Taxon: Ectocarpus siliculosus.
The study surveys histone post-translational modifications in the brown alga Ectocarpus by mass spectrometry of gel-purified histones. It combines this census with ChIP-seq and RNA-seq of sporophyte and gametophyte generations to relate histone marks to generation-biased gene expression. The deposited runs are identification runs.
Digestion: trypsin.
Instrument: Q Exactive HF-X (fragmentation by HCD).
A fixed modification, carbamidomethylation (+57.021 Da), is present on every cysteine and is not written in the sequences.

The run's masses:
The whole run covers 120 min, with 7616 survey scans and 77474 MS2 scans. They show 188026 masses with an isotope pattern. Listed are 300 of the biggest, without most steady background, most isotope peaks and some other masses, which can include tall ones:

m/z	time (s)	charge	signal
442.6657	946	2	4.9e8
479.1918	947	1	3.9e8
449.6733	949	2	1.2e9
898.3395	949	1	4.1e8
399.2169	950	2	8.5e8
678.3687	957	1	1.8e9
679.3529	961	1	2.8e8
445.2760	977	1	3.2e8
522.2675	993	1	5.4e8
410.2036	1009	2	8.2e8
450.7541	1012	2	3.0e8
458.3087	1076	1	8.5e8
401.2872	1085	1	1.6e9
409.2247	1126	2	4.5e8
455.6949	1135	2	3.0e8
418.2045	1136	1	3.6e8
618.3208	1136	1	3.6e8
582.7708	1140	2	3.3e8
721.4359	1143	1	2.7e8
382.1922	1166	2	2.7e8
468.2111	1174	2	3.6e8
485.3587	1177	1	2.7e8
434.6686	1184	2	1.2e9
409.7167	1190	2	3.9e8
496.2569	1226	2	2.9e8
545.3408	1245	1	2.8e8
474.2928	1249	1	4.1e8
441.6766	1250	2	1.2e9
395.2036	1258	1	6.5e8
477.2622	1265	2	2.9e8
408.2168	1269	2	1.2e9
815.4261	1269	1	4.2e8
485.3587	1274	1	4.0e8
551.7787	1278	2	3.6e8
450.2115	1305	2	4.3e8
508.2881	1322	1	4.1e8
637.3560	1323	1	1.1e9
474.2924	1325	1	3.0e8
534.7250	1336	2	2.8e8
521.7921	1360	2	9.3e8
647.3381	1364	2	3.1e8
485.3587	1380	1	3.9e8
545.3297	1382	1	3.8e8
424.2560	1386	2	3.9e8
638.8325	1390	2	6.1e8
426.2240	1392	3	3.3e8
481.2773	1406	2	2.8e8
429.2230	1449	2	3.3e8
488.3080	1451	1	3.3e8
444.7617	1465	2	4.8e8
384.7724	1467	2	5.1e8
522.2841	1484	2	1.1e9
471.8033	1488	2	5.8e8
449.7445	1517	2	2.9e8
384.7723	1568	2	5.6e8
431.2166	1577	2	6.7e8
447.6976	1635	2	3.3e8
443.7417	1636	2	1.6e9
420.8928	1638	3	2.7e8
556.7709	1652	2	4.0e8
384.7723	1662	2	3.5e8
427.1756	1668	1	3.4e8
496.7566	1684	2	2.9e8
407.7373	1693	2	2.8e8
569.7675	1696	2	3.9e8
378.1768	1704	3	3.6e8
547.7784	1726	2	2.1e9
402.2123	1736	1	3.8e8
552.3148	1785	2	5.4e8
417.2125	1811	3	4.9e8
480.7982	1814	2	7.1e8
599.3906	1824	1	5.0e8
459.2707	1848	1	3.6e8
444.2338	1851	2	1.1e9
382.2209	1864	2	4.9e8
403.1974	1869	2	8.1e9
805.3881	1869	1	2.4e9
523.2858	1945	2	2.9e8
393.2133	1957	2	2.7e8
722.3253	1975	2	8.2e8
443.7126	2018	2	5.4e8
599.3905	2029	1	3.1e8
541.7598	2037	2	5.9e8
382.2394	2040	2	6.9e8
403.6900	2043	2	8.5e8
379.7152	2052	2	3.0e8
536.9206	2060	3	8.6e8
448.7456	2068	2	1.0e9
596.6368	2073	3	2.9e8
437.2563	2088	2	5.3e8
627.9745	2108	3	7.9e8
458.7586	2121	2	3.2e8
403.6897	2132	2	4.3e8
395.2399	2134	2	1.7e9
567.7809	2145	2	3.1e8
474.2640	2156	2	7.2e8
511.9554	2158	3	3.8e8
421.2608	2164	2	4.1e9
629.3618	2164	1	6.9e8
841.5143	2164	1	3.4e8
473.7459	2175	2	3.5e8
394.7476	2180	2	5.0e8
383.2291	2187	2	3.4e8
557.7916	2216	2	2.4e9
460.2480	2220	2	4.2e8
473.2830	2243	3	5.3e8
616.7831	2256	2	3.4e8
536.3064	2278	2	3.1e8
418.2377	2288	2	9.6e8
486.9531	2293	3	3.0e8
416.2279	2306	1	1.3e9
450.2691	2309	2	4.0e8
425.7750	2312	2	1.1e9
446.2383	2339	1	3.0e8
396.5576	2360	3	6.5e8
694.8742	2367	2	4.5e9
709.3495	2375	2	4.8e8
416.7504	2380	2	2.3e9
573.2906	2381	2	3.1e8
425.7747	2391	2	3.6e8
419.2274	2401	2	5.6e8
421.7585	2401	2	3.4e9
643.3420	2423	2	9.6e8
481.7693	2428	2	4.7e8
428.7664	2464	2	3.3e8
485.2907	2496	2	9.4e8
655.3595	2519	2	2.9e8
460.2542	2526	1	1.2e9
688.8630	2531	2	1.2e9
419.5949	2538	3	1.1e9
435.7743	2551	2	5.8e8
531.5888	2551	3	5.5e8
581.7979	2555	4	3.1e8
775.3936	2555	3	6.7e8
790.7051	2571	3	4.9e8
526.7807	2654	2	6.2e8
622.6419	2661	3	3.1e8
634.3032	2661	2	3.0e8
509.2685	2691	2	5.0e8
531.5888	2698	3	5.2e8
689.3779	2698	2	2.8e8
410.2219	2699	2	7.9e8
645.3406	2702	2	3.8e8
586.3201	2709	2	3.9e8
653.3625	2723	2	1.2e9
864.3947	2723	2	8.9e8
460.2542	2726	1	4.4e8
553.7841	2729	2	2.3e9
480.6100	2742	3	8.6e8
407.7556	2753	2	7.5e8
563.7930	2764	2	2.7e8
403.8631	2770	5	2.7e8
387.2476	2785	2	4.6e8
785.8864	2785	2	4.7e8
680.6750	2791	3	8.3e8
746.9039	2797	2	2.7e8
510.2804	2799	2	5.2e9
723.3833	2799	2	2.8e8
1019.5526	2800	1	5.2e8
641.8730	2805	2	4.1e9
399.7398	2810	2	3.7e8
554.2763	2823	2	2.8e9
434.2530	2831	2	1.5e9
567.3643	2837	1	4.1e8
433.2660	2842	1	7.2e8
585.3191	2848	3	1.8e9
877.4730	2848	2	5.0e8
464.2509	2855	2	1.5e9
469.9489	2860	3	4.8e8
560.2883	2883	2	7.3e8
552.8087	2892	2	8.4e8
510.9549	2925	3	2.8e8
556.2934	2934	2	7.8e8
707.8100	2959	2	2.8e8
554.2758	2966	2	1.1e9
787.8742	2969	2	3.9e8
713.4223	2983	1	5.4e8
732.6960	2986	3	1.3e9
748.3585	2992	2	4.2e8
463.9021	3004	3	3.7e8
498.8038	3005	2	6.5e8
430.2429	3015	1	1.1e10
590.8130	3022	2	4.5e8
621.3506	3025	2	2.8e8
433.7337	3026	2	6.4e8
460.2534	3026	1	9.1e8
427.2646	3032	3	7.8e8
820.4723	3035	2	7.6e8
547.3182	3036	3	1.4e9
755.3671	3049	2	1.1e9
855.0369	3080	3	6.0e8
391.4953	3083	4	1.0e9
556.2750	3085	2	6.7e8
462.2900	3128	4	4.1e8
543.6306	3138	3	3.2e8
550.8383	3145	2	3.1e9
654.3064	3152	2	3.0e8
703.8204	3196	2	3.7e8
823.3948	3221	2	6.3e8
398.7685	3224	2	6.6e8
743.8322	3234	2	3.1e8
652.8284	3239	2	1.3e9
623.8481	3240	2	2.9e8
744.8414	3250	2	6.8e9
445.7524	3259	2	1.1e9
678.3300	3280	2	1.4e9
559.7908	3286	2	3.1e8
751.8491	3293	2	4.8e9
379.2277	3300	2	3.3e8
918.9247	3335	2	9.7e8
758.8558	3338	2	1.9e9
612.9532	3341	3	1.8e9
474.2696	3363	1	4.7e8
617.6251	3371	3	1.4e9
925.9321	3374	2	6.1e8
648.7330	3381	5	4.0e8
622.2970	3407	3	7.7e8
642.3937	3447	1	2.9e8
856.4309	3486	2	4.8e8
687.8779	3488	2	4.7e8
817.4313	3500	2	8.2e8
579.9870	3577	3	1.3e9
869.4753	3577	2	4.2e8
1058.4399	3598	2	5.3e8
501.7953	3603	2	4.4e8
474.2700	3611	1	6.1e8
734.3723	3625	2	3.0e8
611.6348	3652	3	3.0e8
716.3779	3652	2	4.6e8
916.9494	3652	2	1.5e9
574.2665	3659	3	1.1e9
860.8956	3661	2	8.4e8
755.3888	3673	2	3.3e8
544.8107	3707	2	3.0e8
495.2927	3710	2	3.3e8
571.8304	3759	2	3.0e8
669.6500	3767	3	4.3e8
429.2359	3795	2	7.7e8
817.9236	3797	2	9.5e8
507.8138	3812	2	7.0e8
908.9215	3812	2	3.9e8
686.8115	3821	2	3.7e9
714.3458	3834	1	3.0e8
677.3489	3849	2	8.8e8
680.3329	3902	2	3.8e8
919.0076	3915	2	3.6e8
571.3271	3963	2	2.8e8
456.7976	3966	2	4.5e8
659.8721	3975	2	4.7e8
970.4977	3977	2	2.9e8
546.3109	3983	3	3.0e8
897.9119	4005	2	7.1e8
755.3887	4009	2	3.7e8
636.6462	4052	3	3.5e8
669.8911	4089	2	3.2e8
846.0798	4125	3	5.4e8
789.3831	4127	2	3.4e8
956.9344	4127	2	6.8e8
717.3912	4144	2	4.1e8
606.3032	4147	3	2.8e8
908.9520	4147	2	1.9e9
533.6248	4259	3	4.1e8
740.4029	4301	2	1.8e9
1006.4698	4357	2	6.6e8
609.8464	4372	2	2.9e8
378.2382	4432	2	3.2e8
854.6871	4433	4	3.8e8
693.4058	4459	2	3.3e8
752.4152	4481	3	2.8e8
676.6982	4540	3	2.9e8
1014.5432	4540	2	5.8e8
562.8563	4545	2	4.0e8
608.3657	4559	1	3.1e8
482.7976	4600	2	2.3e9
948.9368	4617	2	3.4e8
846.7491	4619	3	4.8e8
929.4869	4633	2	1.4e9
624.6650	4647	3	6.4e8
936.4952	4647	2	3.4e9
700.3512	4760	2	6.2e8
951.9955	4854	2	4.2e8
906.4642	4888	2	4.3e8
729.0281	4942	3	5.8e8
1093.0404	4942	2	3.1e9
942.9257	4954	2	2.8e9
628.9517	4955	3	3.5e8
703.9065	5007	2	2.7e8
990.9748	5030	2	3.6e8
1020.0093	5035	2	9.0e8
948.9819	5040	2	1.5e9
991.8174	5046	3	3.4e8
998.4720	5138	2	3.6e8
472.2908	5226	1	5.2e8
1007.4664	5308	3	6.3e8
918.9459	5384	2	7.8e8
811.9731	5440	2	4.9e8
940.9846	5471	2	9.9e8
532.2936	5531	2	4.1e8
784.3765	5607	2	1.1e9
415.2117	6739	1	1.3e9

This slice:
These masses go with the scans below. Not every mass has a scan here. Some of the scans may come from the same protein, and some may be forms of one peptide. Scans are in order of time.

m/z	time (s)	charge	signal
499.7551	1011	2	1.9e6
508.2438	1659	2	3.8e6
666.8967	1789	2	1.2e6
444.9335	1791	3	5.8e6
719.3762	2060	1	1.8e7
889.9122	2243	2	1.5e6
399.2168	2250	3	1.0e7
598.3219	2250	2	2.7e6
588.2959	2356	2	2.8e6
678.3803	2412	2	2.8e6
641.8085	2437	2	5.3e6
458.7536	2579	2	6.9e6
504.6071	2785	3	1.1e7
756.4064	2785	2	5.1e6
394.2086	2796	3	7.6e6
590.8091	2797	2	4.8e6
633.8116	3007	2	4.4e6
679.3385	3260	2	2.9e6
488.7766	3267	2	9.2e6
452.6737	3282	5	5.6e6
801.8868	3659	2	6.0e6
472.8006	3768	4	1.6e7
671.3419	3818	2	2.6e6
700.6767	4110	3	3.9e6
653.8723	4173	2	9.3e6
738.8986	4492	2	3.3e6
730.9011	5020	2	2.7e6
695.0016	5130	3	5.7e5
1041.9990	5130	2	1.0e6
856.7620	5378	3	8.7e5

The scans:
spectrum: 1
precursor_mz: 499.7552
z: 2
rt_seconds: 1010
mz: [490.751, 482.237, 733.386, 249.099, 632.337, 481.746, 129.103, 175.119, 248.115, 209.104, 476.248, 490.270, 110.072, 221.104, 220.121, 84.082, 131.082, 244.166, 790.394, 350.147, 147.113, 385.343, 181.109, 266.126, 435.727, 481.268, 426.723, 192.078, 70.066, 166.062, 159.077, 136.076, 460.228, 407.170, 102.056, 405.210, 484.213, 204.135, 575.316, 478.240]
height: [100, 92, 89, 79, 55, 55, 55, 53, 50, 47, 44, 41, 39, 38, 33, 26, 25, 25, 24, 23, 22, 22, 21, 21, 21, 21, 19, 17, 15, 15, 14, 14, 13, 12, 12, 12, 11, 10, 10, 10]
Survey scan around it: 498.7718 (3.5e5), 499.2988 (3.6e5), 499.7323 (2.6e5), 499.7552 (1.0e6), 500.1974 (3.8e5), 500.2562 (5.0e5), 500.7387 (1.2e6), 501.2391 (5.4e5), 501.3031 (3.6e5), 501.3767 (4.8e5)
Explained peaks:
ion	m/z
y1 +R	175.119
y3 +TE	405.210
y4 +A	476.248
y5 +V	575.316
y6 +G	632.337
y7 +T	733.386
y8^2 +H	435.727
b2 +QH	266.126
y8-H2O^2	426.723
b2-H2O	248.115
b2-NH3	249.099
b3-NH3	350.147
b4-NH3	407.170
precursor-H2O^2	490.751
int(TG-CO)	131.082
int(TG)	159.077
imm. E	102.056
imm. H	110.072
Leading candidate: QHTGVATER (very strong)
From: Mitochondrial carrier protein, putative (Esi_0023_0186, D8LJ20)

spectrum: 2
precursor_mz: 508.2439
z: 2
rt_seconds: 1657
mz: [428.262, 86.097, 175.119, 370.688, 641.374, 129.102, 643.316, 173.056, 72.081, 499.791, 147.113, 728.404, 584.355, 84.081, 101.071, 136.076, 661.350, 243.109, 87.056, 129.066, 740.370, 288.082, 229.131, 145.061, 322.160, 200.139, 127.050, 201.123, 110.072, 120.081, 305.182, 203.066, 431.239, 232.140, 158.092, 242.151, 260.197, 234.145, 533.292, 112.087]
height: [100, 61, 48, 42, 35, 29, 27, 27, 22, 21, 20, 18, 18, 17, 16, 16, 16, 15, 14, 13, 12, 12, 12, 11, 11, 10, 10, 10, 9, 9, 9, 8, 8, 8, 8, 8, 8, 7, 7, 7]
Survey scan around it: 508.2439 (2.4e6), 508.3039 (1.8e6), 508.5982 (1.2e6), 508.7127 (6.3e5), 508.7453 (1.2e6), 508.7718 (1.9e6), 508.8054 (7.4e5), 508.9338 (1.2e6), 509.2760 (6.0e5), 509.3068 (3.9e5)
Explained peaks:
ion	m/z
y1 +R	175.119
y2 +G	232.140
y4 +PV	428.262
y6 +GV	584.355
y7 +G	641.374
y8 +S	728.404
b2 +GD	173.056
b3 +D	288.082
y1-NH3	158.092
a2	145.061
int(DS)	203.066
imm. V	72.081
imm. R-NH3	112.087
Leading candidate: GDDSGGVPVGR (very strong)
From: Mitochondrial carrier protein, putative (Esi_0023_0186, D8LJ20)

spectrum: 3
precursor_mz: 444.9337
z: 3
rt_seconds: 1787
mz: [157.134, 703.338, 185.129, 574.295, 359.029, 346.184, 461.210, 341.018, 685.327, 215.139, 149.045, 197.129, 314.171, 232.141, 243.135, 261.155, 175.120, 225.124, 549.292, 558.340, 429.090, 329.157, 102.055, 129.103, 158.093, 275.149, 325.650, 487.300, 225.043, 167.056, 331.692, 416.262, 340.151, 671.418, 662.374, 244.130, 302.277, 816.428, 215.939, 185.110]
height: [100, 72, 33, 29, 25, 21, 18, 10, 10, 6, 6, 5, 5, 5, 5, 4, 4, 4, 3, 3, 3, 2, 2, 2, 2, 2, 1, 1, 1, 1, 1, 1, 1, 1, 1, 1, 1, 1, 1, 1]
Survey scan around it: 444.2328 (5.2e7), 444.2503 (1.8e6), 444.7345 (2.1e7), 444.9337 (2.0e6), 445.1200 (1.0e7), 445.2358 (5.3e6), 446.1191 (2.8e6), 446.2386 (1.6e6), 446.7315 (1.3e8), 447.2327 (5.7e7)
Explained peaks:
ion	m/z
y1 +R	175.120
y4 +AVA	416.262
y5 +A	487.300
y6 +A	558.340
y7 +I	671.418
b3^2 +SAR	158.093
b5 +PH	549.292
b5^2	275.149
b6 +L	662.374
b6^2	331.692
Leading candidate: SARPHLIAAAVAR (strong)
From: Mitochondrial carrier protein, putative (Esi_0023_0186, D8LJ20)

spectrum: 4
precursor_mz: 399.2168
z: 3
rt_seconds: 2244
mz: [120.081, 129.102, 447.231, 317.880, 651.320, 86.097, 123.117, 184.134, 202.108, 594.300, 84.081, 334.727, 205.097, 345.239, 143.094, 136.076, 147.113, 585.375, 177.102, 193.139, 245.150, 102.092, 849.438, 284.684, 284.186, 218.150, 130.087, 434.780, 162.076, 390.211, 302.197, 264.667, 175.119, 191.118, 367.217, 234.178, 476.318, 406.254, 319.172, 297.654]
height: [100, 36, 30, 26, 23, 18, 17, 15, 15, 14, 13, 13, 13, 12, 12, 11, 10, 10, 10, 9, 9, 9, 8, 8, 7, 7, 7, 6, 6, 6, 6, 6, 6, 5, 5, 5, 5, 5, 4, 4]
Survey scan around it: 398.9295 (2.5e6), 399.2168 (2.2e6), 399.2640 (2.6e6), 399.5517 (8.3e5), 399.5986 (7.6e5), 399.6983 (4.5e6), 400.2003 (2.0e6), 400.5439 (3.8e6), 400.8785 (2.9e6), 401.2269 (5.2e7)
Explained peaks:
ion	m/z
y1 +K	147.113
y2 +A	218.150
b7	849.438
y1-H2O	129.102
y1-NH3	130.087
a2	191.118
imm. K-NH3	84.081
imm. L/I	86.097
imm. F	120.081
imm. Y	136.076
Leading candidate: AFKPEYLEAK (strong)
From: Heat shock protein 40 like protein/ DnaJ domain containing protein (Esi_0036_0152, D8LLG4)
Another precursor seems to contribute: FGFGASGR (2+, m/z 399.70): y1 175.119, b2 205.097, y3 319.172, y4 390.211, y5 447.231, y6 594.300, y7 651.320

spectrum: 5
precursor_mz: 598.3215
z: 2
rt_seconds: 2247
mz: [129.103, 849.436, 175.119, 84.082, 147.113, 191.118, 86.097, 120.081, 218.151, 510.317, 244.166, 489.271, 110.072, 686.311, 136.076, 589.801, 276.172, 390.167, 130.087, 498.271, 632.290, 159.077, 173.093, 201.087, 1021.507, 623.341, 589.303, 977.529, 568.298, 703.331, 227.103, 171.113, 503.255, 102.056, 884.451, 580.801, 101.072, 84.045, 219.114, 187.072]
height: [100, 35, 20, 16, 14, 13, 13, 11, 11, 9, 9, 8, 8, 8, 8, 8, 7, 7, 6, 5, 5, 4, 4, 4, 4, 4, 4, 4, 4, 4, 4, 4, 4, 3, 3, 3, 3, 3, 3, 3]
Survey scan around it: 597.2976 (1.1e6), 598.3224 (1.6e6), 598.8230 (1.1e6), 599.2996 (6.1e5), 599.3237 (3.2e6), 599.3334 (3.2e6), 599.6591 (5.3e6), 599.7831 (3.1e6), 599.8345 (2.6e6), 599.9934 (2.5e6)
Explained peaks:
ion	m/z
y1 +K	147.113
y2 +A	218.151
y5 +YLE	623.341
y8 +KPE	977.529
y8^2	489.271
b2 +AF	219.114
y1-H2O	129.103
y1-NH3	130.087
a2	191.118
int(PEY)	390.167
int(PEYL)	503.255
int(PEYLE)	632.290
int(PEYLEA)	703.331
imm. E-H2O	84.045
imm. K-NH3	84.082
imm. L/I	86.097
imm. E	102.056
imm. F	120.081
imm. Y	136.076
Leading candidate: AFKPEYLEAK (very strong)
From: Heat shock protein 40 like protein/ DnaJ domain containing protein (Esi_0036_0152, D8LLG4)

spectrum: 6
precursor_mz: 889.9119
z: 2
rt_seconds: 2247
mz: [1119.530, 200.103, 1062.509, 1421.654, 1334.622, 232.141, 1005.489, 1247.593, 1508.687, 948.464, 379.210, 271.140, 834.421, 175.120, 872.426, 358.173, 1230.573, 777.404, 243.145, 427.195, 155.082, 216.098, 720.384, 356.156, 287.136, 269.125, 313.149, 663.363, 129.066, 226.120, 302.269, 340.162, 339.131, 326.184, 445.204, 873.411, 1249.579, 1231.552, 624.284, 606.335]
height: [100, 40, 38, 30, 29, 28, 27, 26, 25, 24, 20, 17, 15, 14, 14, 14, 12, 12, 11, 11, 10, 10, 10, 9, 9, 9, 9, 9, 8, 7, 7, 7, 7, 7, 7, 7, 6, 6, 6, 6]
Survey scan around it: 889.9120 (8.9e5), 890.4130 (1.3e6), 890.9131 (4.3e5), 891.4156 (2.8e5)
Explained peaks:
ion	m/z
y1 +R	175.120
y2 +G	232.141
y3 +F	379.210
y6 +GGL	606.335
y7 +G	663.363
y8 +G	720.384
y9 +G	777.404
y10 +G	834.421
y12 +GG	948.464
y13 +G	1005.489
y14 +G	1062.509
y15 +G	1119.530
y16 +Q	1247.593
y17 +S	1334.622
y18 +S	1421.654
y19 +S	1508.687
b2 +GA	129.066
b3 +A	200.103
b4 +A	271.140
b5 +S	358.173
b6 +S	445.204
y16-NH3	1230.573
b5-H2O	340.162
b6-H2O	427.195
a4	243.145
int(SQ)	216.098
Leading candidate: GAAASSSQGGGGGGGGGGGLFGR (very strong)
From: Heat shock protein 40 like protein/ DnaJ domain containing protein (Esi_0036_0152, D8LLG4)

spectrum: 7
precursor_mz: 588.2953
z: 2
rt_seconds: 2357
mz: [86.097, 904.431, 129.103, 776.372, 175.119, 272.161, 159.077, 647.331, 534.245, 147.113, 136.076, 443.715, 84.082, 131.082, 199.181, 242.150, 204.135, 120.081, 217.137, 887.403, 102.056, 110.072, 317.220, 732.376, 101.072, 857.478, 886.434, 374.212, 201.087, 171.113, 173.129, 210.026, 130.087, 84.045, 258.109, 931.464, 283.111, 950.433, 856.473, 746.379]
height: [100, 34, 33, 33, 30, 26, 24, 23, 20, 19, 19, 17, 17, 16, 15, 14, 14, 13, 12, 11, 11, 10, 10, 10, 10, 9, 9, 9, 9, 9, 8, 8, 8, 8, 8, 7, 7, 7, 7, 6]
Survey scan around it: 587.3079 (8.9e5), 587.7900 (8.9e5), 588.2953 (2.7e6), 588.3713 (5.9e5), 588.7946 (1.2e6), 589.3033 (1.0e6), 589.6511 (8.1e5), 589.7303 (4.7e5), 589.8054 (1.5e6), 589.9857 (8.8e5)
Explained peaks:
ion	m/z
y1 +R	175.119
y3 +AQ	374.212
y4 +C	534.245
y5 +L	647.331
y6 +E	776.372
y7 +Q	904.431
b2 +SA	159.077
b3 +I	272.161
y7-NH3	887.403
y7-H2O^2	443.715
a2	131.082
int(IQ)	242.150
int(QE)	258.109
imm. E-H2O	84.045
imm. L/I	86.097
imm. Q	101.072
imm. E	102.056
Leading candidate: SAIQELCAQR (very strong)
From: Uncharacterized protein (Esi_0046_0105, D7G1Y9)

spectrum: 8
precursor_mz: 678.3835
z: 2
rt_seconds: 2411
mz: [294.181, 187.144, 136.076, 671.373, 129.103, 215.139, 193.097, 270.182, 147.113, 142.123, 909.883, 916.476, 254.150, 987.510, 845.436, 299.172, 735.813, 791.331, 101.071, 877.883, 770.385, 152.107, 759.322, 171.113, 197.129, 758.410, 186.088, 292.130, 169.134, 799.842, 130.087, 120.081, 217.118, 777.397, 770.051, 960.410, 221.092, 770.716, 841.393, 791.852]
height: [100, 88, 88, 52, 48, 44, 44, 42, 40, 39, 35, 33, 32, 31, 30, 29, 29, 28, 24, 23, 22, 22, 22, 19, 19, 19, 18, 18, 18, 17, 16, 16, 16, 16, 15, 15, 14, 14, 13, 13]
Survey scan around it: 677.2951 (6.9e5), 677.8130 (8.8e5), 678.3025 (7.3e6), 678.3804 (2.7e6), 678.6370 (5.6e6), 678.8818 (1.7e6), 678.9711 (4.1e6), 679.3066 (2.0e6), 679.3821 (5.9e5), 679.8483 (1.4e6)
Explained peaks:
ion	m/z
y1 +K	147.113
y7	671.373
y8 +S	758.410
y9 +S	845.436
y10 +A	916.476
y11 +A	987.510
b2 +LG	171.113
b3 +V	270.182
y1-H2O	129.103
y1-NH3	130.087
y2-NH3	217.118
Leading candidate: LGVVAASSPPAATSK (very strong)
From: Mitochondrial carrier protein, putative (Esi_0023_0186, D8LJ20)

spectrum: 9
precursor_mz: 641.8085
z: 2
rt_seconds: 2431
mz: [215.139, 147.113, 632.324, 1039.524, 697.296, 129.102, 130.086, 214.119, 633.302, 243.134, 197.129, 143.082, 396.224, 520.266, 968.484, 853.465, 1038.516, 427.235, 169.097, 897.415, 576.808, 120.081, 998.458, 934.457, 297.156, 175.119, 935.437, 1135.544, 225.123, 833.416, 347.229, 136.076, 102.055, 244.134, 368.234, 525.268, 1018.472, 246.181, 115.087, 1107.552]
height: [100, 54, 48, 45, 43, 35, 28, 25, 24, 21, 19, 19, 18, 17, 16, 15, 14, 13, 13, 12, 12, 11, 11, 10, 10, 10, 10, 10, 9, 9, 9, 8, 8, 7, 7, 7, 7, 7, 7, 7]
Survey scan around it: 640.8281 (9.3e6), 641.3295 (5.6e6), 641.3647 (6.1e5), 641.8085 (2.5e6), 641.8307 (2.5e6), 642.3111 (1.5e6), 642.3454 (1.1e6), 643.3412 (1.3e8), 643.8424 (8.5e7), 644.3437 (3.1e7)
Explained peaks:
ion	m/z
y1 +R	175.119
y5	697.296
y7 +SI	897.415
y8 +T	998.458
b2 +AA	143.082
b3 +A	214.119
y7-CH4SO	833.416
y8-CH4SO	934.457
a2	115.087
precursor-NH3^2	633.302
imm. Y	136.076
Leading candidate: AAAATSIPDM[Oxidation]YR (very strong)
From: Mitochondrial carrier protein, putative (Esi_0023_0186, D8LJ20)

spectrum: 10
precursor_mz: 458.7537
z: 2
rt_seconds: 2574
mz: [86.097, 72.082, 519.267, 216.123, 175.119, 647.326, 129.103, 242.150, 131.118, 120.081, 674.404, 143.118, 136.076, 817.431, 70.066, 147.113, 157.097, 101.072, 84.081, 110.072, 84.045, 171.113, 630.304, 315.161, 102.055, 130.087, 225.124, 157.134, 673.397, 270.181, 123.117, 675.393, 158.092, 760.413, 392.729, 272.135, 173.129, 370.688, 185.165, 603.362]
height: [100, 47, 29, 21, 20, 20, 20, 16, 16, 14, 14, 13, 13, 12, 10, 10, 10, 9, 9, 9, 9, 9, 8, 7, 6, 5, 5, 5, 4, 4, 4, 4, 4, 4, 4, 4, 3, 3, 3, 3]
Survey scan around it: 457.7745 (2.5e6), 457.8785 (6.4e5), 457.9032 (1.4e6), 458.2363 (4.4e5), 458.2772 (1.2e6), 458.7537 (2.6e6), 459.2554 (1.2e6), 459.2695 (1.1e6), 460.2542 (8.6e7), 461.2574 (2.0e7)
Explained peaks:
ion	m/z
y1 +R	175.119
y4 +GTW	519.267
y5 +Q	647.326
y6 +L	760.413
y7 +G	817.431
b2 +VG	157.097
b3 +L	270.181
y1-NH3	158.092
y5-NH3	630.304
y5-H2O^2	315.161
a2	129.103
int(GL-CO)	143.118
int(GL)	171.113
int(LQ)	242.150
imm. V	72.082
imm. Q-NH3	84.045
imm. L/I	86.097
imm. Q	101.072
Leading candidate: VGLQGTWR (very strong)
From: Mitochondrial carrier protein, putative (Esi_0023_0186, D8LJ20)

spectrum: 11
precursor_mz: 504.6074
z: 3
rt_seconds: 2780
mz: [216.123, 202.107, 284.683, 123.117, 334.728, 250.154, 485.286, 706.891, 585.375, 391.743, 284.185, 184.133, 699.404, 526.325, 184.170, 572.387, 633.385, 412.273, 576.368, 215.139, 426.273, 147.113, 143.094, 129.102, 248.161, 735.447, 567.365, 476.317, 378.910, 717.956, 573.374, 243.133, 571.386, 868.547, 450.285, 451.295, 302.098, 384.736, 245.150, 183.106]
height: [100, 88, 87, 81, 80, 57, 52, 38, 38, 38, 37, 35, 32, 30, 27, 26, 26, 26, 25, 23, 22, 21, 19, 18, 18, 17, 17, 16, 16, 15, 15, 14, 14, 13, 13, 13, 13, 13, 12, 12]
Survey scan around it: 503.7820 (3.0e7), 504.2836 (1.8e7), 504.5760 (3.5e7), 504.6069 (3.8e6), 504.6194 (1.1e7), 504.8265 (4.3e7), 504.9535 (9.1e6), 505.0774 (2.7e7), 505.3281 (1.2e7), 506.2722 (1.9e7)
Explained peaks:
ion	m/z
b2 +LE	243.133
a2	215.139
Leading candidate: LEELTAHTTELVR (weak)
From: Heat shock protein 40 like protein/ DnaJ domain containing protein (Esi_0036_0152, D8LLG4), if the peptide is right

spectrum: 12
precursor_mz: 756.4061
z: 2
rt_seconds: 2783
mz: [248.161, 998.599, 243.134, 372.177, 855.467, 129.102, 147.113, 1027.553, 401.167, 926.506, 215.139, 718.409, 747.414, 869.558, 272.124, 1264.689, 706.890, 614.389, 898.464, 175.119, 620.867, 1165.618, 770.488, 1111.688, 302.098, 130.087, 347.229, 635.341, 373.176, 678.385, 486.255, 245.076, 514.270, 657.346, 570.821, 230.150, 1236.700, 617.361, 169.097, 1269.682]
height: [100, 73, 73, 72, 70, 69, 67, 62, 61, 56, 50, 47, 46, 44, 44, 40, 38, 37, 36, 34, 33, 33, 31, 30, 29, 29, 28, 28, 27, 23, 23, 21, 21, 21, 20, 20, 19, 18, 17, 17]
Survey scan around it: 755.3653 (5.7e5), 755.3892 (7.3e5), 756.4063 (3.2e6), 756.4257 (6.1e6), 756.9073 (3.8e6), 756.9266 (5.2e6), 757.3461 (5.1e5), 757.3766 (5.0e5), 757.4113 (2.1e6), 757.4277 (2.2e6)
Explained peaks:
ion	m/z
y1 +R	175.119
y5	617.361
y6 +T	718.409
y7 +H	855.467
y8 +A	926.506
y9 +T	1027.553
y10^2 +L	570.821
y11 +E	1269.682
y11^2	635.341
b2 +LE	243.134
b3 +E	372.177
b6 +LTA	657.346
a2	215.139
Leading candidate: LEELTAHTTELVR (very strong)
From: Heat shock protein 40 like protein/ DnaJ domain containing protein (Esi_0036_0152, D8LLG4)

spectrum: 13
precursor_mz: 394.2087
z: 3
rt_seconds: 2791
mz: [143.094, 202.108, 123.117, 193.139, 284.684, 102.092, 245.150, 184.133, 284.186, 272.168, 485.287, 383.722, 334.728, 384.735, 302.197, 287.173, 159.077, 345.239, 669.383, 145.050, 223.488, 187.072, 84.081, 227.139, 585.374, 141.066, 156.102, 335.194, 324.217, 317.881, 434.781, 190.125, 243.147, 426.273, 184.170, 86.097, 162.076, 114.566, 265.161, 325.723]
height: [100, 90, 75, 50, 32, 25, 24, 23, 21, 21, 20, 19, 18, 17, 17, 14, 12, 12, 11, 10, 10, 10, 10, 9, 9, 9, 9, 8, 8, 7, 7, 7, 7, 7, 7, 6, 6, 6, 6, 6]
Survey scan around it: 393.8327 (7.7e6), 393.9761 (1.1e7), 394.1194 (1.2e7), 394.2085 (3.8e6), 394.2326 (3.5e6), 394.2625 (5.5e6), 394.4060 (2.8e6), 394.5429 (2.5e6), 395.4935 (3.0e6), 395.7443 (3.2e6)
Explained peaks:
ion	m/z
y5	669.383
y5^2	335.194
y6^2 +P	383.722
b2 +GE	187.072
a2	159.077
imm. L/I	86.097
Leading candidate: GEEVPPIFHR (strong)
From: Heat shock protein 40 like protein/ DnaJ domain containing protein (Esi_0036_0152, D8LLG4)

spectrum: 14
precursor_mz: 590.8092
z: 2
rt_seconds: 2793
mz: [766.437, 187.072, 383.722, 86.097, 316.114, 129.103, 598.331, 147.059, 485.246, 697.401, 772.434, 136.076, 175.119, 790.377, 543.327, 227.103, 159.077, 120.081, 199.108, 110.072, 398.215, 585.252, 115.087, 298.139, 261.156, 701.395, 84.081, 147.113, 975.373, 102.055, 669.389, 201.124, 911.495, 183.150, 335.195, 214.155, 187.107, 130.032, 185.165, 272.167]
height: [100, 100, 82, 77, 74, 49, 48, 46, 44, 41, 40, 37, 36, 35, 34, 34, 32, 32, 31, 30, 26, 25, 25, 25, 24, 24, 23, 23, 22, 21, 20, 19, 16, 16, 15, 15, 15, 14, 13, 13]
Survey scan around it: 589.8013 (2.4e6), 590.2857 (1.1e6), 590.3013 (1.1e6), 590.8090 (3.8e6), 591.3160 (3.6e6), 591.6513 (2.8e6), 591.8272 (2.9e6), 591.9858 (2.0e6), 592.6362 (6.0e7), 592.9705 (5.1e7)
Same neutral mass as scan 13, in a different charge state and at about the same time. The peaks in common include that scan's b2, y5, y5^2 and y6^2.
Explained peaks:
ion	m/z
y1 +R	175.119
y5	669.389
y5^2	335.195
y6 +P	766.437
y6^2	383.722
b2 +GE	187.072
b3 +E	316.114
a2	159.077
imm. L/I	86.097
imm. E	102.055
imm. H	110.072
imm. F	120.081
Leading candidate: GEEVPPIFHR (very strong)
From: Heat shock protein 40 like protein/ DnaJ domain containing protein (Esi_0036_0152, D8LLG4)
Another precursor seems to contribute: KM[Oxidation]LGETNPLASAPGTIR (3+, m/z 591.32): y5 543.327, y7 701.395, y8 772.434, b7 790.377

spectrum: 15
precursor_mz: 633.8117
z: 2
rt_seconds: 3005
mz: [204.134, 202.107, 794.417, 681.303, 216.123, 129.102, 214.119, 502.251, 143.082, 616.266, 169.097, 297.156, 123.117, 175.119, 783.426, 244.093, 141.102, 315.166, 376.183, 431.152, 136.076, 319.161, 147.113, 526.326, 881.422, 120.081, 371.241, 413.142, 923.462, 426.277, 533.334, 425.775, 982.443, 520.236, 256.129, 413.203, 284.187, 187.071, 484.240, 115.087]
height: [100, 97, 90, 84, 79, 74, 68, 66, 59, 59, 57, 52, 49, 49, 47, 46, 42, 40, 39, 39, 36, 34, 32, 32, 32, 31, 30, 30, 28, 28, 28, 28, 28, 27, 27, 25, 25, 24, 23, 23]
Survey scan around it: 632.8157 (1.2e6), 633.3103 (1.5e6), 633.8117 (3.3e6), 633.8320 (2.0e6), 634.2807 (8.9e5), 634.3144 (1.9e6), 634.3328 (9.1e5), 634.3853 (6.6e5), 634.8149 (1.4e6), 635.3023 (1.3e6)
Relative to scan 9, the neutral mass is about 15.99 Da lighter. Shared peaks include that scan's b2, b3 and y1. Moved by the same mass: scan 9's y5 to 681.303, y7 to 881.422.
Explained peaks:
ion	m/z
y1 +R	175.119
y5	681.303
y7 +SI	881.422
b2 +AA	143.082
b3 +A	214.119
a2	115.087
imm. Y	136.076
Leading candidate: AAAATSIPDMYR (strong)
From: Mitochondrial carrier protein, putative (Esi_0023_0186, D8LJ20)
Another precursor seems to contribute: APSIDPALPEEK (2+, m/z 633.83): y1 147.113, b2 169.097, b3 256.129, b5 484.240, y4 502.251, y7 783.426

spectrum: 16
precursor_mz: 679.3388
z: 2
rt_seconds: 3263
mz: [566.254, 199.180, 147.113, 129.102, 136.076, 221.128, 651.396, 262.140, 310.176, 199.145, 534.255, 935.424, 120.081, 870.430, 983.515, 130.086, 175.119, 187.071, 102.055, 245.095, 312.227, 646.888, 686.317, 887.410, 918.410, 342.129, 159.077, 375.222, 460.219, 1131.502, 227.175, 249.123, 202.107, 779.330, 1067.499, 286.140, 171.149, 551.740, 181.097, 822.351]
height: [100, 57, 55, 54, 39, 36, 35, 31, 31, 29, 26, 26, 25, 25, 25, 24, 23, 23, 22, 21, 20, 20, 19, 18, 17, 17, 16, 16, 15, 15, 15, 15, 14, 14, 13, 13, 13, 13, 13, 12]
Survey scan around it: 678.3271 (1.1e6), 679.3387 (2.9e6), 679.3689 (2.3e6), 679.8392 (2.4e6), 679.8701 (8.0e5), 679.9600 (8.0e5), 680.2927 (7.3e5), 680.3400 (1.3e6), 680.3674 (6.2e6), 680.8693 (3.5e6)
Explained peaks:
ion	m/z
y1 +K	147.113
y2 +Y	310.176
y7	887.410
y9 +PM[Oxidation]	1131.502
y9^2	566.254
b2 +LL	227.175
y1-H2O	129.102
y1-NH3	130.086
y9-CH4SO	1067.499
y9-CH4SO^2	534.255
a2	199.180
int(GVE)	286.140
imm. E	102.055
imm. Y	136.076
Leading candidate: LLPM[Oxidation]EYGVEYK (strong)
From: Heat shock protein 40 like protein/ DnaJ domain containing protein (Esi_0036_0152, D8LLG4)

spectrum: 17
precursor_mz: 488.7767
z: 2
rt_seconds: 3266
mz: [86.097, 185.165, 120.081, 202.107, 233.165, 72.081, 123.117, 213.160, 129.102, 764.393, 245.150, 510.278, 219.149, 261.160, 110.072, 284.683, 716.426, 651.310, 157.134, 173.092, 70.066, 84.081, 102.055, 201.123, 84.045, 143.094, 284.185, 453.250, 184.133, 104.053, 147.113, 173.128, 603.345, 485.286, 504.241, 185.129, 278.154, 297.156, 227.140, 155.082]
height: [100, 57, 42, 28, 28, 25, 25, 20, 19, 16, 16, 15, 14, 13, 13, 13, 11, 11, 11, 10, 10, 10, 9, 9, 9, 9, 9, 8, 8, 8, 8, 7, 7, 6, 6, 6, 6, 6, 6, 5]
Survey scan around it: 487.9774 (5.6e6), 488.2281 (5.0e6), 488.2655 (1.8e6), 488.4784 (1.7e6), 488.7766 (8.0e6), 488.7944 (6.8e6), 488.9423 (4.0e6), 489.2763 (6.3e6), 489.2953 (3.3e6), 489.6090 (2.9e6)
Explained peaks:
ion	m/z
y1 +K	147.113
y5	504.241
y6 +F	651.310
y7 +L	764.393
b2 +LV	213.160
y1-H2O	129.102
a2	185.165
int(LF-CO)	233.165
int(LF)	261.160
imm. V	72.081
imm. K-NH3	84.081
imm. L/I	86.097
imm. F	120.081
Leading candidate: LVLFDNAGK (very strong)
From: Heat shock protein 40 like protein/ DnaJ domain containing protein (Esi_0036_0152, D8LLG4)

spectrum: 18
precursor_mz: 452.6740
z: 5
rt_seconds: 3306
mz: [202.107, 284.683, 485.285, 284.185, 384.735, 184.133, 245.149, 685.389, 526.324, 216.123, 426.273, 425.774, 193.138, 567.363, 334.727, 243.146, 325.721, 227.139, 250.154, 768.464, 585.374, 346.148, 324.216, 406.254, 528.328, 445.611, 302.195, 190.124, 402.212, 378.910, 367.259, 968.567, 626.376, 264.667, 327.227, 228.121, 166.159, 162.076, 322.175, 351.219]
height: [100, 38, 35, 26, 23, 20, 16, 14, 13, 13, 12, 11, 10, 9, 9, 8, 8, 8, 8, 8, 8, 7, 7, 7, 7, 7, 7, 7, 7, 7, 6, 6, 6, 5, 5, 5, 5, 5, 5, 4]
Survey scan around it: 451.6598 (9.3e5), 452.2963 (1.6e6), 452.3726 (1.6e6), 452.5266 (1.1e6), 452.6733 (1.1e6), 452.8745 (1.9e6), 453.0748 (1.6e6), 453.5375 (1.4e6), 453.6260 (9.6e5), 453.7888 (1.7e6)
Explained peaks: no assignments
Leading candidate: unknown

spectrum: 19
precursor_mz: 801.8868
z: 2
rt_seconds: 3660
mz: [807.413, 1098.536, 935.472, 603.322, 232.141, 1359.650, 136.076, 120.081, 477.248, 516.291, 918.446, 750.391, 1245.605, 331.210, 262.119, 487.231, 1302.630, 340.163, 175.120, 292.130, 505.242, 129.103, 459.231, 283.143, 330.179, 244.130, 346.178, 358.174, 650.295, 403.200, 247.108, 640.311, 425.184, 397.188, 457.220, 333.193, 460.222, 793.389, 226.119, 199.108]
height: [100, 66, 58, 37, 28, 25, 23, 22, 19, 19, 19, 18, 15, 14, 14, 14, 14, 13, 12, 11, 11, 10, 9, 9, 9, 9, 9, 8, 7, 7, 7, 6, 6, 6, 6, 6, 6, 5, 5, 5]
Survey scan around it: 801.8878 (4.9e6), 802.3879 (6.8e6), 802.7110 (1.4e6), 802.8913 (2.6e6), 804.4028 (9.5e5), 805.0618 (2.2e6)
Explained peaks:
ion	m/z
y1 +R	175.120
y2 +G	232.141
y3 +V	331.210
y5 +GQ	516.291
y6 +S	603.322
y7 +F	750.391
y8 +G	807.413
y9 +Q	935.472
y10 +Y	1098.536
y11 +F	1245.605
y12 +G	1302.630
y13 +G	1359.650
b3 +SGV	244.130
b5 +GG	358.174
b6 +F	505.242
y9-NH3	918.446
y9-H2O^2	459.231
b3-H2O	226.119
b4-H2O	283.143
b5-H2O	340.163
b6-H2O	487.231
b7-H2O	650.295
a5	330.179
a6	477.248
int(GGF)	262.119
int(YQ)	292.130
int(GGFY)	425.184
imm. F	120.081
imm. Y	136.076
Leading candidate: SGVGGFYQGFSGQVGR (very strong)
From: Mitochondrial carrier protein, putative (Esi_0023_0186, D8LJ20)

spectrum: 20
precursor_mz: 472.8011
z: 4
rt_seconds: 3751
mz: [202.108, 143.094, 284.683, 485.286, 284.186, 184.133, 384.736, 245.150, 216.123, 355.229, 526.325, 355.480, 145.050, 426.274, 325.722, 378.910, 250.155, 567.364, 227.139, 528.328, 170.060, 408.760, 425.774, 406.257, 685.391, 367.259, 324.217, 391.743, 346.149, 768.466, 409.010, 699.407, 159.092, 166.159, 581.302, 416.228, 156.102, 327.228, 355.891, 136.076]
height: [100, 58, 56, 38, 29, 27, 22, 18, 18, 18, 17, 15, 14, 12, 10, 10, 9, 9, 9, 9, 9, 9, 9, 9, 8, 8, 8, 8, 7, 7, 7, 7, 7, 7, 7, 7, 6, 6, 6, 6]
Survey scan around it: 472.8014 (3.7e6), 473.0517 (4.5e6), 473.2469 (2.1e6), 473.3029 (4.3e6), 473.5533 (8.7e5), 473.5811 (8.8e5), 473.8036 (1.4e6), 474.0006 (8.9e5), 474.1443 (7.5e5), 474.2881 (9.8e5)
Explained peaks: no assignments
Leading candidate: unknown

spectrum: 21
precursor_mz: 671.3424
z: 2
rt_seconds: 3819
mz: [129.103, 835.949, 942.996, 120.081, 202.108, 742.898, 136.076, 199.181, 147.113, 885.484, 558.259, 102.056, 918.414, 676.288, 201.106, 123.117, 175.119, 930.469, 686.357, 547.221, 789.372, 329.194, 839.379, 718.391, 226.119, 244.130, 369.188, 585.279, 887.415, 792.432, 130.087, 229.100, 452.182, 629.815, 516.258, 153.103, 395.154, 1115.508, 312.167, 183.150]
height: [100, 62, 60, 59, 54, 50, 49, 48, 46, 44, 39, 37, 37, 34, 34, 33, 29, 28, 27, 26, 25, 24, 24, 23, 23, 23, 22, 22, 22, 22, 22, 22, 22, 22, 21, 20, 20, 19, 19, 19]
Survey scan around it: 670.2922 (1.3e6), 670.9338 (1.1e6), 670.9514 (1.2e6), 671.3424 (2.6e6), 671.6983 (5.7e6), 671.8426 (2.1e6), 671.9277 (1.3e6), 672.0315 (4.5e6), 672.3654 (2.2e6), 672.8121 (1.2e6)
Compared with scan 16, the neutral mass is about 15.99 Da lighter. The peaks in common include that scan's y1 and y7. Moved by the same mass, divided by the ion's charge: scan 16's y9 to 1115.508, y9^2 to 558.259.
Explained peaks:
ion	m/z
y1 +K	147.113
y7	887.415
y9 +PM	1115.508
y9^2	558.259
y1-H2O	129.103
y1-NH3	130.087
a2	199.181
imm. E	102.056
imm. Y	136.076
Leading candidate: LLPMEYGVEYK (strong)
From: Heat shock protein 40 like protein/ DnaJ domain containing protein (Esi_0036_0152, D8LLG4)

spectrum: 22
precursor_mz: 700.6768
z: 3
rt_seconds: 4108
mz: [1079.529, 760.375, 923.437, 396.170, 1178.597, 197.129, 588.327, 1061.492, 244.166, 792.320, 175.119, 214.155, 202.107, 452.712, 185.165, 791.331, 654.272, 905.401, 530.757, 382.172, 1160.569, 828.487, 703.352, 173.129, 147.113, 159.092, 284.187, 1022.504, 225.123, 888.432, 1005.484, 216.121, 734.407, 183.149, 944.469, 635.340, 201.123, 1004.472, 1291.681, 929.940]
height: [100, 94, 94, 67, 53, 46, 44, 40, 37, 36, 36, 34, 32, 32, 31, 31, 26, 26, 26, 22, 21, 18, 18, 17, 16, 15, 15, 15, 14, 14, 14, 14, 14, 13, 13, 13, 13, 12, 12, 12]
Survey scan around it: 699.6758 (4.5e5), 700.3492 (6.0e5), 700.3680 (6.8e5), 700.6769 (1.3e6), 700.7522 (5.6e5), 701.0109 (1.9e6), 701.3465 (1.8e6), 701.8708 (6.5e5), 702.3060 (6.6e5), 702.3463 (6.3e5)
Explained peaks:
ion	m/z
y1 +R	175.119
y4 +NWL	588.327
y5 +D	703.352
y6 +G	760.375
y7 +Y	923.437
y8 +V	1022.504
y9 +G	1079.529
y10 +V	1178.597
y11 +L	1291.681
y16^2	929.940
y8-NH3	1005.484
b2-NH3	225.123
b6-H2O	654.272
b7-H2O	791.331
b7-NH3	792.320
b7-H2O^2	396.170
b8-NH3	905.401
b8-H2O^2	452.712
b9-NH3	1004.472
b10-NH3	1061.492
b10-H2O^2	530.757
b11-NH3	1160.569
a2	214.155
imm. W	159.092
Leading candidate: QLEEGDHLVGVYGDNWLR (very strong)
From: Heat shock protein 40 like protein/ DnaJ domain containing protein (Esi_0036_0152, D8LLG4)

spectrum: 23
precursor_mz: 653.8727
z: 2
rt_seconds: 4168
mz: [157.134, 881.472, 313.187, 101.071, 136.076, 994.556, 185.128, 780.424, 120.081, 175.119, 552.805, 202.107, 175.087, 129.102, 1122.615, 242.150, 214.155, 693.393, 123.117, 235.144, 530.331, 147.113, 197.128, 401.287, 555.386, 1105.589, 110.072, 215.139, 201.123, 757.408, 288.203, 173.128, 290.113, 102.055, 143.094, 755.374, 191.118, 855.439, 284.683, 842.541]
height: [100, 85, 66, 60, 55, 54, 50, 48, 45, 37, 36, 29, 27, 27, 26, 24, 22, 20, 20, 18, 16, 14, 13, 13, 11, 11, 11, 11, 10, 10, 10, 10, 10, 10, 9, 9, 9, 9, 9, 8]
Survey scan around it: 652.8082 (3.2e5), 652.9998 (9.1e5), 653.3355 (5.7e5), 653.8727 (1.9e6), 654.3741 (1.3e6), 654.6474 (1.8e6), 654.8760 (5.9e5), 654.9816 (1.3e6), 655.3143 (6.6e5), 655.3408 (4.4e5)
Explained peaks:
ion	m/z
y1 +R	175.119
y2 +L	288.203
y3 +L	401.287
y4 +E	530.331
y5 +Y	693.393
y6 +S	780.424
y7 +T	881.472
y8 +L	994.556
y9 +Q	1122.615
b2 +AI	185.128
b3 +Q	313.187
y9-NH3	1105.589
y9-H2O^2	552.805
a2	157.134
int(LT-H2O)	197.128
int(IQ-CO)	214.155
int(LT)	215.139
int(IQ)	242.150
imm. Q	101.071
imm. E	102.055
imm. Y	136.076
Leading candidate: AIQLTSYELLR (very strong)
From: Mitochondrial carrier protein, putative (Esi_0023_0186, D8LJ20)

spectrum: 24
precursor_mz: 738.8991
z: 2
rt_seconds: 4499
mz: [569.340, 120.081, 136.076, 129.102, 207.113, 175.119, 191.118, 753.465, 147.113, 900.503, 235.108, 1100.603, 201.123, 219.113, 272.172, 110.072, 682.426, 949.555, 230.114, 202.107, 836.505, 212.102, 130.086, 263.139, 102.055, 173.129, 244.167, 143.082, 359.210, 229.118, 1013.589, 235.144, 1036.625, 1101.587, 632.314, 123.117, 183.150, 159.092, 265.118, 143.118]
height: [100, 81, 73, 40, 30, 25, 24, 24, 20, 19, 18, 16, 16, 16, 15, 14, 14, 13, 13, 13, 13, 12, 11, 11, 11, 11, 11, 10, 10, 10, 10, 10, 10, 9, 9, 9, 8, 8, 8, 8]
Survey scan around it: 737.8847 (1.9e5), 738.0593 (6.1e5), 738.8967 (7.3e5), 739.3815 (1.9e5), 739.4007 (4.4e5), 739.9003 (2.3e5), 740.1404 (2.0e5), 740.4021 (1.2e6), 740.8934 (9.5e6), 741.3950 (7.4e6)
Explained peaks:
ion	m/z
y1 +R	175.119
y2 +P	272.172
y3 +S	359.210
y5 +PL	569.340
y6 +I	682.426
y7 +A	753.465
y8 +M[Oxidation]	900.503
y9 +L	1013.589
y10 +S	1100.603
b2 +AA	143.082
b3 +S	230.114
y8-CH4SO	836.505
b3-H2O	212.102
int(SL-CO)	173.129
int(SL)	201.123
int(SF-CO)	207.113
int(SF)	235.108
imm. F	120.081
Leading candidate: AASFSLM[Oxidation]AIPLSPR (very strong)
From: Heat shock protein 40 like protein/ DnaJ domain containing protein (Esi_0036_0152, D8LLG4)

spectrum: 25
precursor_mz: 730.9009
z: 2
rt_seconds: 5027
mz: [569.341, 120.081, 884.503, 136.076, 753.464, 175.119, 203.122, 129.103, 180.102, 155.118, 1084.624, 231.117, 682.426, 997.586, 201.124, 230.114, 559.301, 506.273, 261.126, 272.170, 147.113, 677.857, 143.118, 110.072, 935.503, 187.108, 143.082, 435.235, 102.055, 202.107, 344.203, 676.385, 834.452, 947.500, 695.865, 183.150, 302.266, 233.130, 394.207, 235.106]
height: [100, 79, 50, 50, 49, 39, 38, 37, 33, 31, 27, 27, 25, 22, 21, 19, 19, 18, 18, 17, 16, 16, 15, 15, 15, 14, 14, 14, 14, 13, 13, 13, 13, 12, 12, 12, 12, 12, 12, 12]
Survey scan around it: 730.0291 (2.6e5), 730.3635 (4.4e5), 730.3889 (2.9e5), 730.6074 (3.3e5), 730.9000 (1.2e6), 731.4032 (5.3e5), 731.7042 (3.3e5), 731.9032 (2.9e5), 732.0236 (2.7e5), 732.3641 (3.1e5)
Compared with scan 24, this peptide measures about 16.00 Da lighter. Recurring here: scan 24's b2, b3, y1, y2, y5, y6 and y7. Shifted by that mass: scan 24's y8 to 884.503, y9 to 997.586, y10 to 1084.624.
Explained peaks:
ion	m/z
y1 +R	175.119
y2 +P	272.170
y5 +PLS	569.341
y6 +I	682.426
y7 +A	753.464
y8 +M	884.503
y9 +L	997.586
y10 +S	1084.624
b2 +AA	143.082
b3 +S	230.114
int(SL)	201.124
int(SF)	235.106
imm. F	120.081
Leading candidate: AASFSLMAIPLSPR (very strong)
From: Heat shock protein 40 like protein/ DnaJ domain containing protein (Esi_0036_0152, D8LLG4)

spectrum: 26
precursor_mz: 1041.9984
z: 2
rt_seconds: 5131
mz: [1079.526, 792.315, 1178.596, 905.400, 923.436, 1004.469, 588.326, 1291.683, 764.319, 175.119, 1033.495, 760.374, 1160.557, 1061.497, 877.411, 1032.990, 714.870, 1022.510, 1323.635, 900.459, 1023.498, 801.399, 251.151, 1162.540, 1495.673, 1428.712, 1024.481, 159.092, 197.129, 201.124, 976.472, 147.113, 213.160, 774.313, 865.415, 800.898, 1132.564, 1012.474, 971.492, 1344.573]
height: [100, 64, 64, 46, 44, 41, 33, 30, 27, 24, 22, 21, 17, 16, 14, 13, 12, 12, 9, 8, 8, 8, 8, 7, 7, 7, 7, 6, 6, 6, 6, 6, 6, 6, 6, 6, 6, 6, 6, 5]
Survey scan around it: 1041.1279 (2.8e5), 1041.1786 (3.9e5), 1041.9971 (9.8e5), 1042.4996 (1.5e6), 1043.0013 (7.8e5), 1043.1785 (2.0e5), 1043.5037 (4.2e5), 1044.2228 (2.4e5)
Compared with scan 22, the neutral mass is about 17.03 Da lighter. Shared peaks include scan 22's y1, y4, y6, y7, y8, y9, y10 and y11.
Explained peaks:
ion	m/z
y1 +R	175.119
y4 +NWL	588.326
y6 +GD	760.374
y7 +Y	923.436
y8 +V	1022.510
y9 +G	1079.526
y10 +V	1178.596
y11 +L	1291.683
y12^2 +H	714.870
y14^2 +GD	800.898
y15^2 +E	865.415
b7	792.315
b8 +L	905.400
b9 +V	1004.469
b10 +G	1061.497
b11 +V	1160.557
b14 +YGD	1495.673
b7-H2O	774.313
a2	197.129
a7	764.319
a8	877.411
a9	976.472
a10	1033.495
a11	1132.564
precursor-H2O^2	1032.990
int(LV)	213.160
int(HL)	251.151
imm. W	159.092
y14^2 13C	801.399
Leading candidate: [Gln->pyro-Glu]-QLEEGDHLVGVYGDNWLR (very strong)
From: Heat shock protein 40 like protein/ DnaJ domain containing protein (Esi_0036_0152, D8LLG4)

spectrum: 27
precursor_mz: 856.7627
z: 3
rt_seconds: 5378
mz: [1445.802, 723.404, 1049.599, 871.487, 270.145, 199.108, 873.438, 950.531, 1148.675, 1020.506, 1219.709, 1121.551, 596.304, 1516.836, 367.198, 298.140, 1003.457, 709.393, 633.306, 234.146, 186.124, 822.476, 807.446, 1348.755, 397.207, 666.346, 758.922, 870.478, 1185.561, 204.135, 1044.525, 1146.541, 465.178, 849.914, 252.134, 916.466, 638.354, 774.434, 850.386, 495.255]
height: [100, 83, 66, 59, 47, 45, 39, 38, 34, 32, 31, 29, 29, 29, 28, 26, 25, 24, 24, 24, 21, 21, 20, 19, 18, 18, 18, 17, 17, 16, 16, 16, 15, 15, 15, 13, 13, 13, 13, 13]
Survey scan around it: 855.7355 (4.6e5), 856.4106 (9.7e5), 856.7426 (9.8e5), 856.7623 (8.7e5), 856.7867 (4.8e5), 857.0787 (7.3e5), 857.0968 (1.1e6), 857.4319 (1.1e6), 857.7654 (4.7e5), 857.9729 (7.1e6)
Explained peaks:
ion	m/z
y7	873.438
y8 +F	1020.506
y9 +T	1121.551
y14^2	849.914
b10	870.478
Leading candidate: GLGSSLAGQVPYGM[Oxidation]LTFGTYELYK (weak)
From: Mitochondrial carrier protein, putative (Esi_0023_0186, D8LJ20), if the peptide is right

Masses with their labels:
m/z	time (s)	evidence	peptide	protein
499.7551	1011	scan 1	QHTGVATER	Mitochondrial carrier protein, putative (D8LJ20)
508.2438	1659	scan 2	GDDSGGVPVGR	Mitochondrial carrier protein, putative (D8LJ20)
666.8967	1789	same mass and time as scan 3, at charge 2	SARPHLIAAAVAR	Mitochondrial carrier protein, putative (D8LJ20)
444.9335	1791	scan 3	SARPHLIAAAVAR	Mitochondrial carrier protein, putative (D8LJ20)
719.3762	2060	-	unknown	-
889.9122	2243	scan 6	GAAASSSQGGGGGGGGGGGLFGR	Heat shock protein 40 like protein/ DnaJ domain containing protein (D8LLG4)
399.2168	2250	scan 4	AFKPEYLEAK	Heat shock protein 40 like protein/ DnaJ domain containing protein (D8LLG4)
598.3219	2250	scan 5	AFKPEYLEAK	Heat shock protein 40 like protein/ DnaJ domain containing protein (D8LLG4)
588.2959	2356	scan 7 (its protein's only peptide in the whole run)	SAIQELCAQR	Uncharacterized protein (D7G1Y9) (rests on one peptide)
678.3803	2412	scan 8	LGVVAASSPPAATSK	Mitochondrial carrier protein, putative (D8LJ20)
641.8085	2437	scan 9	AAAATSIPDM[Oxidation]YR	Mitochondrial carrier protein, putative (D8LJ20)
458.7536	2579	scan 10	VGLQGTWR	Mitochondrial carrier protein, putative (D8LJ20)
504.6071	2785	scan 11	LEELTAHTTELVR (uncertain)	Heat shock protein 40 like protein/ DnaJ domain containing protein (D8LLG4), if the peptide is right
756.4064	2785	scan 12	LEELTAHTTELVR	Heat shock protein 40 like protein/ DnaJ domain containing protein (D8LLG4)
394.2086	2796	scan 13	GEEVPPIFHR	Heat shock protein 40 like protein/ DnaJ domain containing protein (D8LLG4)
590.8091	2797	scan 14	GEEVPPIFHR	Heat shock protein 40 like protein/ DnaJ domain containing protein (D8LLG4)
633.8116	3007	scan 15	AAAATSIPDMYR	Mitochondrial carrier protein, putative (D8LJ20)
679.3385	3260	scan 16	LLPM[Oxidation]EYGVEYK	Heat shock protein 40 like protein/ DnaJ domain containing protein (D8LLG4)
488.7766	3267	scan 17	LVLFDNAGK	Heat shock protein 40 like protein/ DnaJ domain containing protein (D8LLG4)
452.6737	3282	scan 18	unknown	-
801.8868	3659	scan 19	SGVGGFYQGFSGQVGR	Mitochondrial carrier protein, putative (D8LJ20)
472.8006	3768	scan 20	unknown	-
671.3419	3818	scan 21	LLPMEYGVEYK	Heat shock protein 40 like protein/ DnaJ domain containing protein (D8LLG4)
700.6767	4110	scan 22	QLEEGDHLVGVYGDNWLR	Heat shock protein 40 like protein/ DnaJ domain containing protein (D8LLG4)
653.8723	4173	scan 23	AIQLTSYELLR	Mitochondrial carrier protein, putative (D8LJ20)
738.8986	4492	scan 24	AASFSLM[Oxidation]AIPLSPR	Heat shock protein 40 like protein/ DnaJ domain containing protein (D8LLG4)
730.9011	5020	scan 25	AASFSLMAIPLSPR	Heat shock protein 40 like protein/ DnaJ domain containing protein (D8LLG4)
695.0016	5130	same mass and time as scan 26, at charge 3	[Gln->pyro-Glu]-QLEEGDHLVGVYGDNWLR	Heat shock protein 40 like protein/ DnaJ domain containing protein (D8LLG4)
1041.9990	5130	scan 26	[Gln->pyro-Glu]-QLEEGDHLVGVYGDNWLR	Heat shock protein 40 like protein/ DnaJ domain containing protein (D8LLG4)
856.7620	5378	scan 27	GLGSSLAGQVPYGM[Oxidation]LTFGTYELYK (uncertain)	Mitochondrial carrier protein, putative (D8LJ20), if the peptide is right

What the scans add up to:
- Scans 1, 2, 3, 8, 9, 10, 15, 19 and 23: 8 peptides of Mitochondrial carrier protein, putative (Esi_0023_0186, D8LJ20). These scans cover residues 33-40, 48-60, 82-93, 177-192, 198-208, 218-237 and 336-350 of its 355 residues. Scan 27 may belong here too.
- Scans 4, 5, 6, 12, 13, 14, 16, 17, 21, 22, 24, 25 and 26: 8 peptides of Heat shock protein 40 like protein/ DnaJ domain containing protein (Esi_0036_0152, D8LLG4). These scans cover residues 144-154, 192-200, 242-251, 261-292, 316-325, 335-347 and 400-422 of its 424 residues. Scan 11 may belong here too.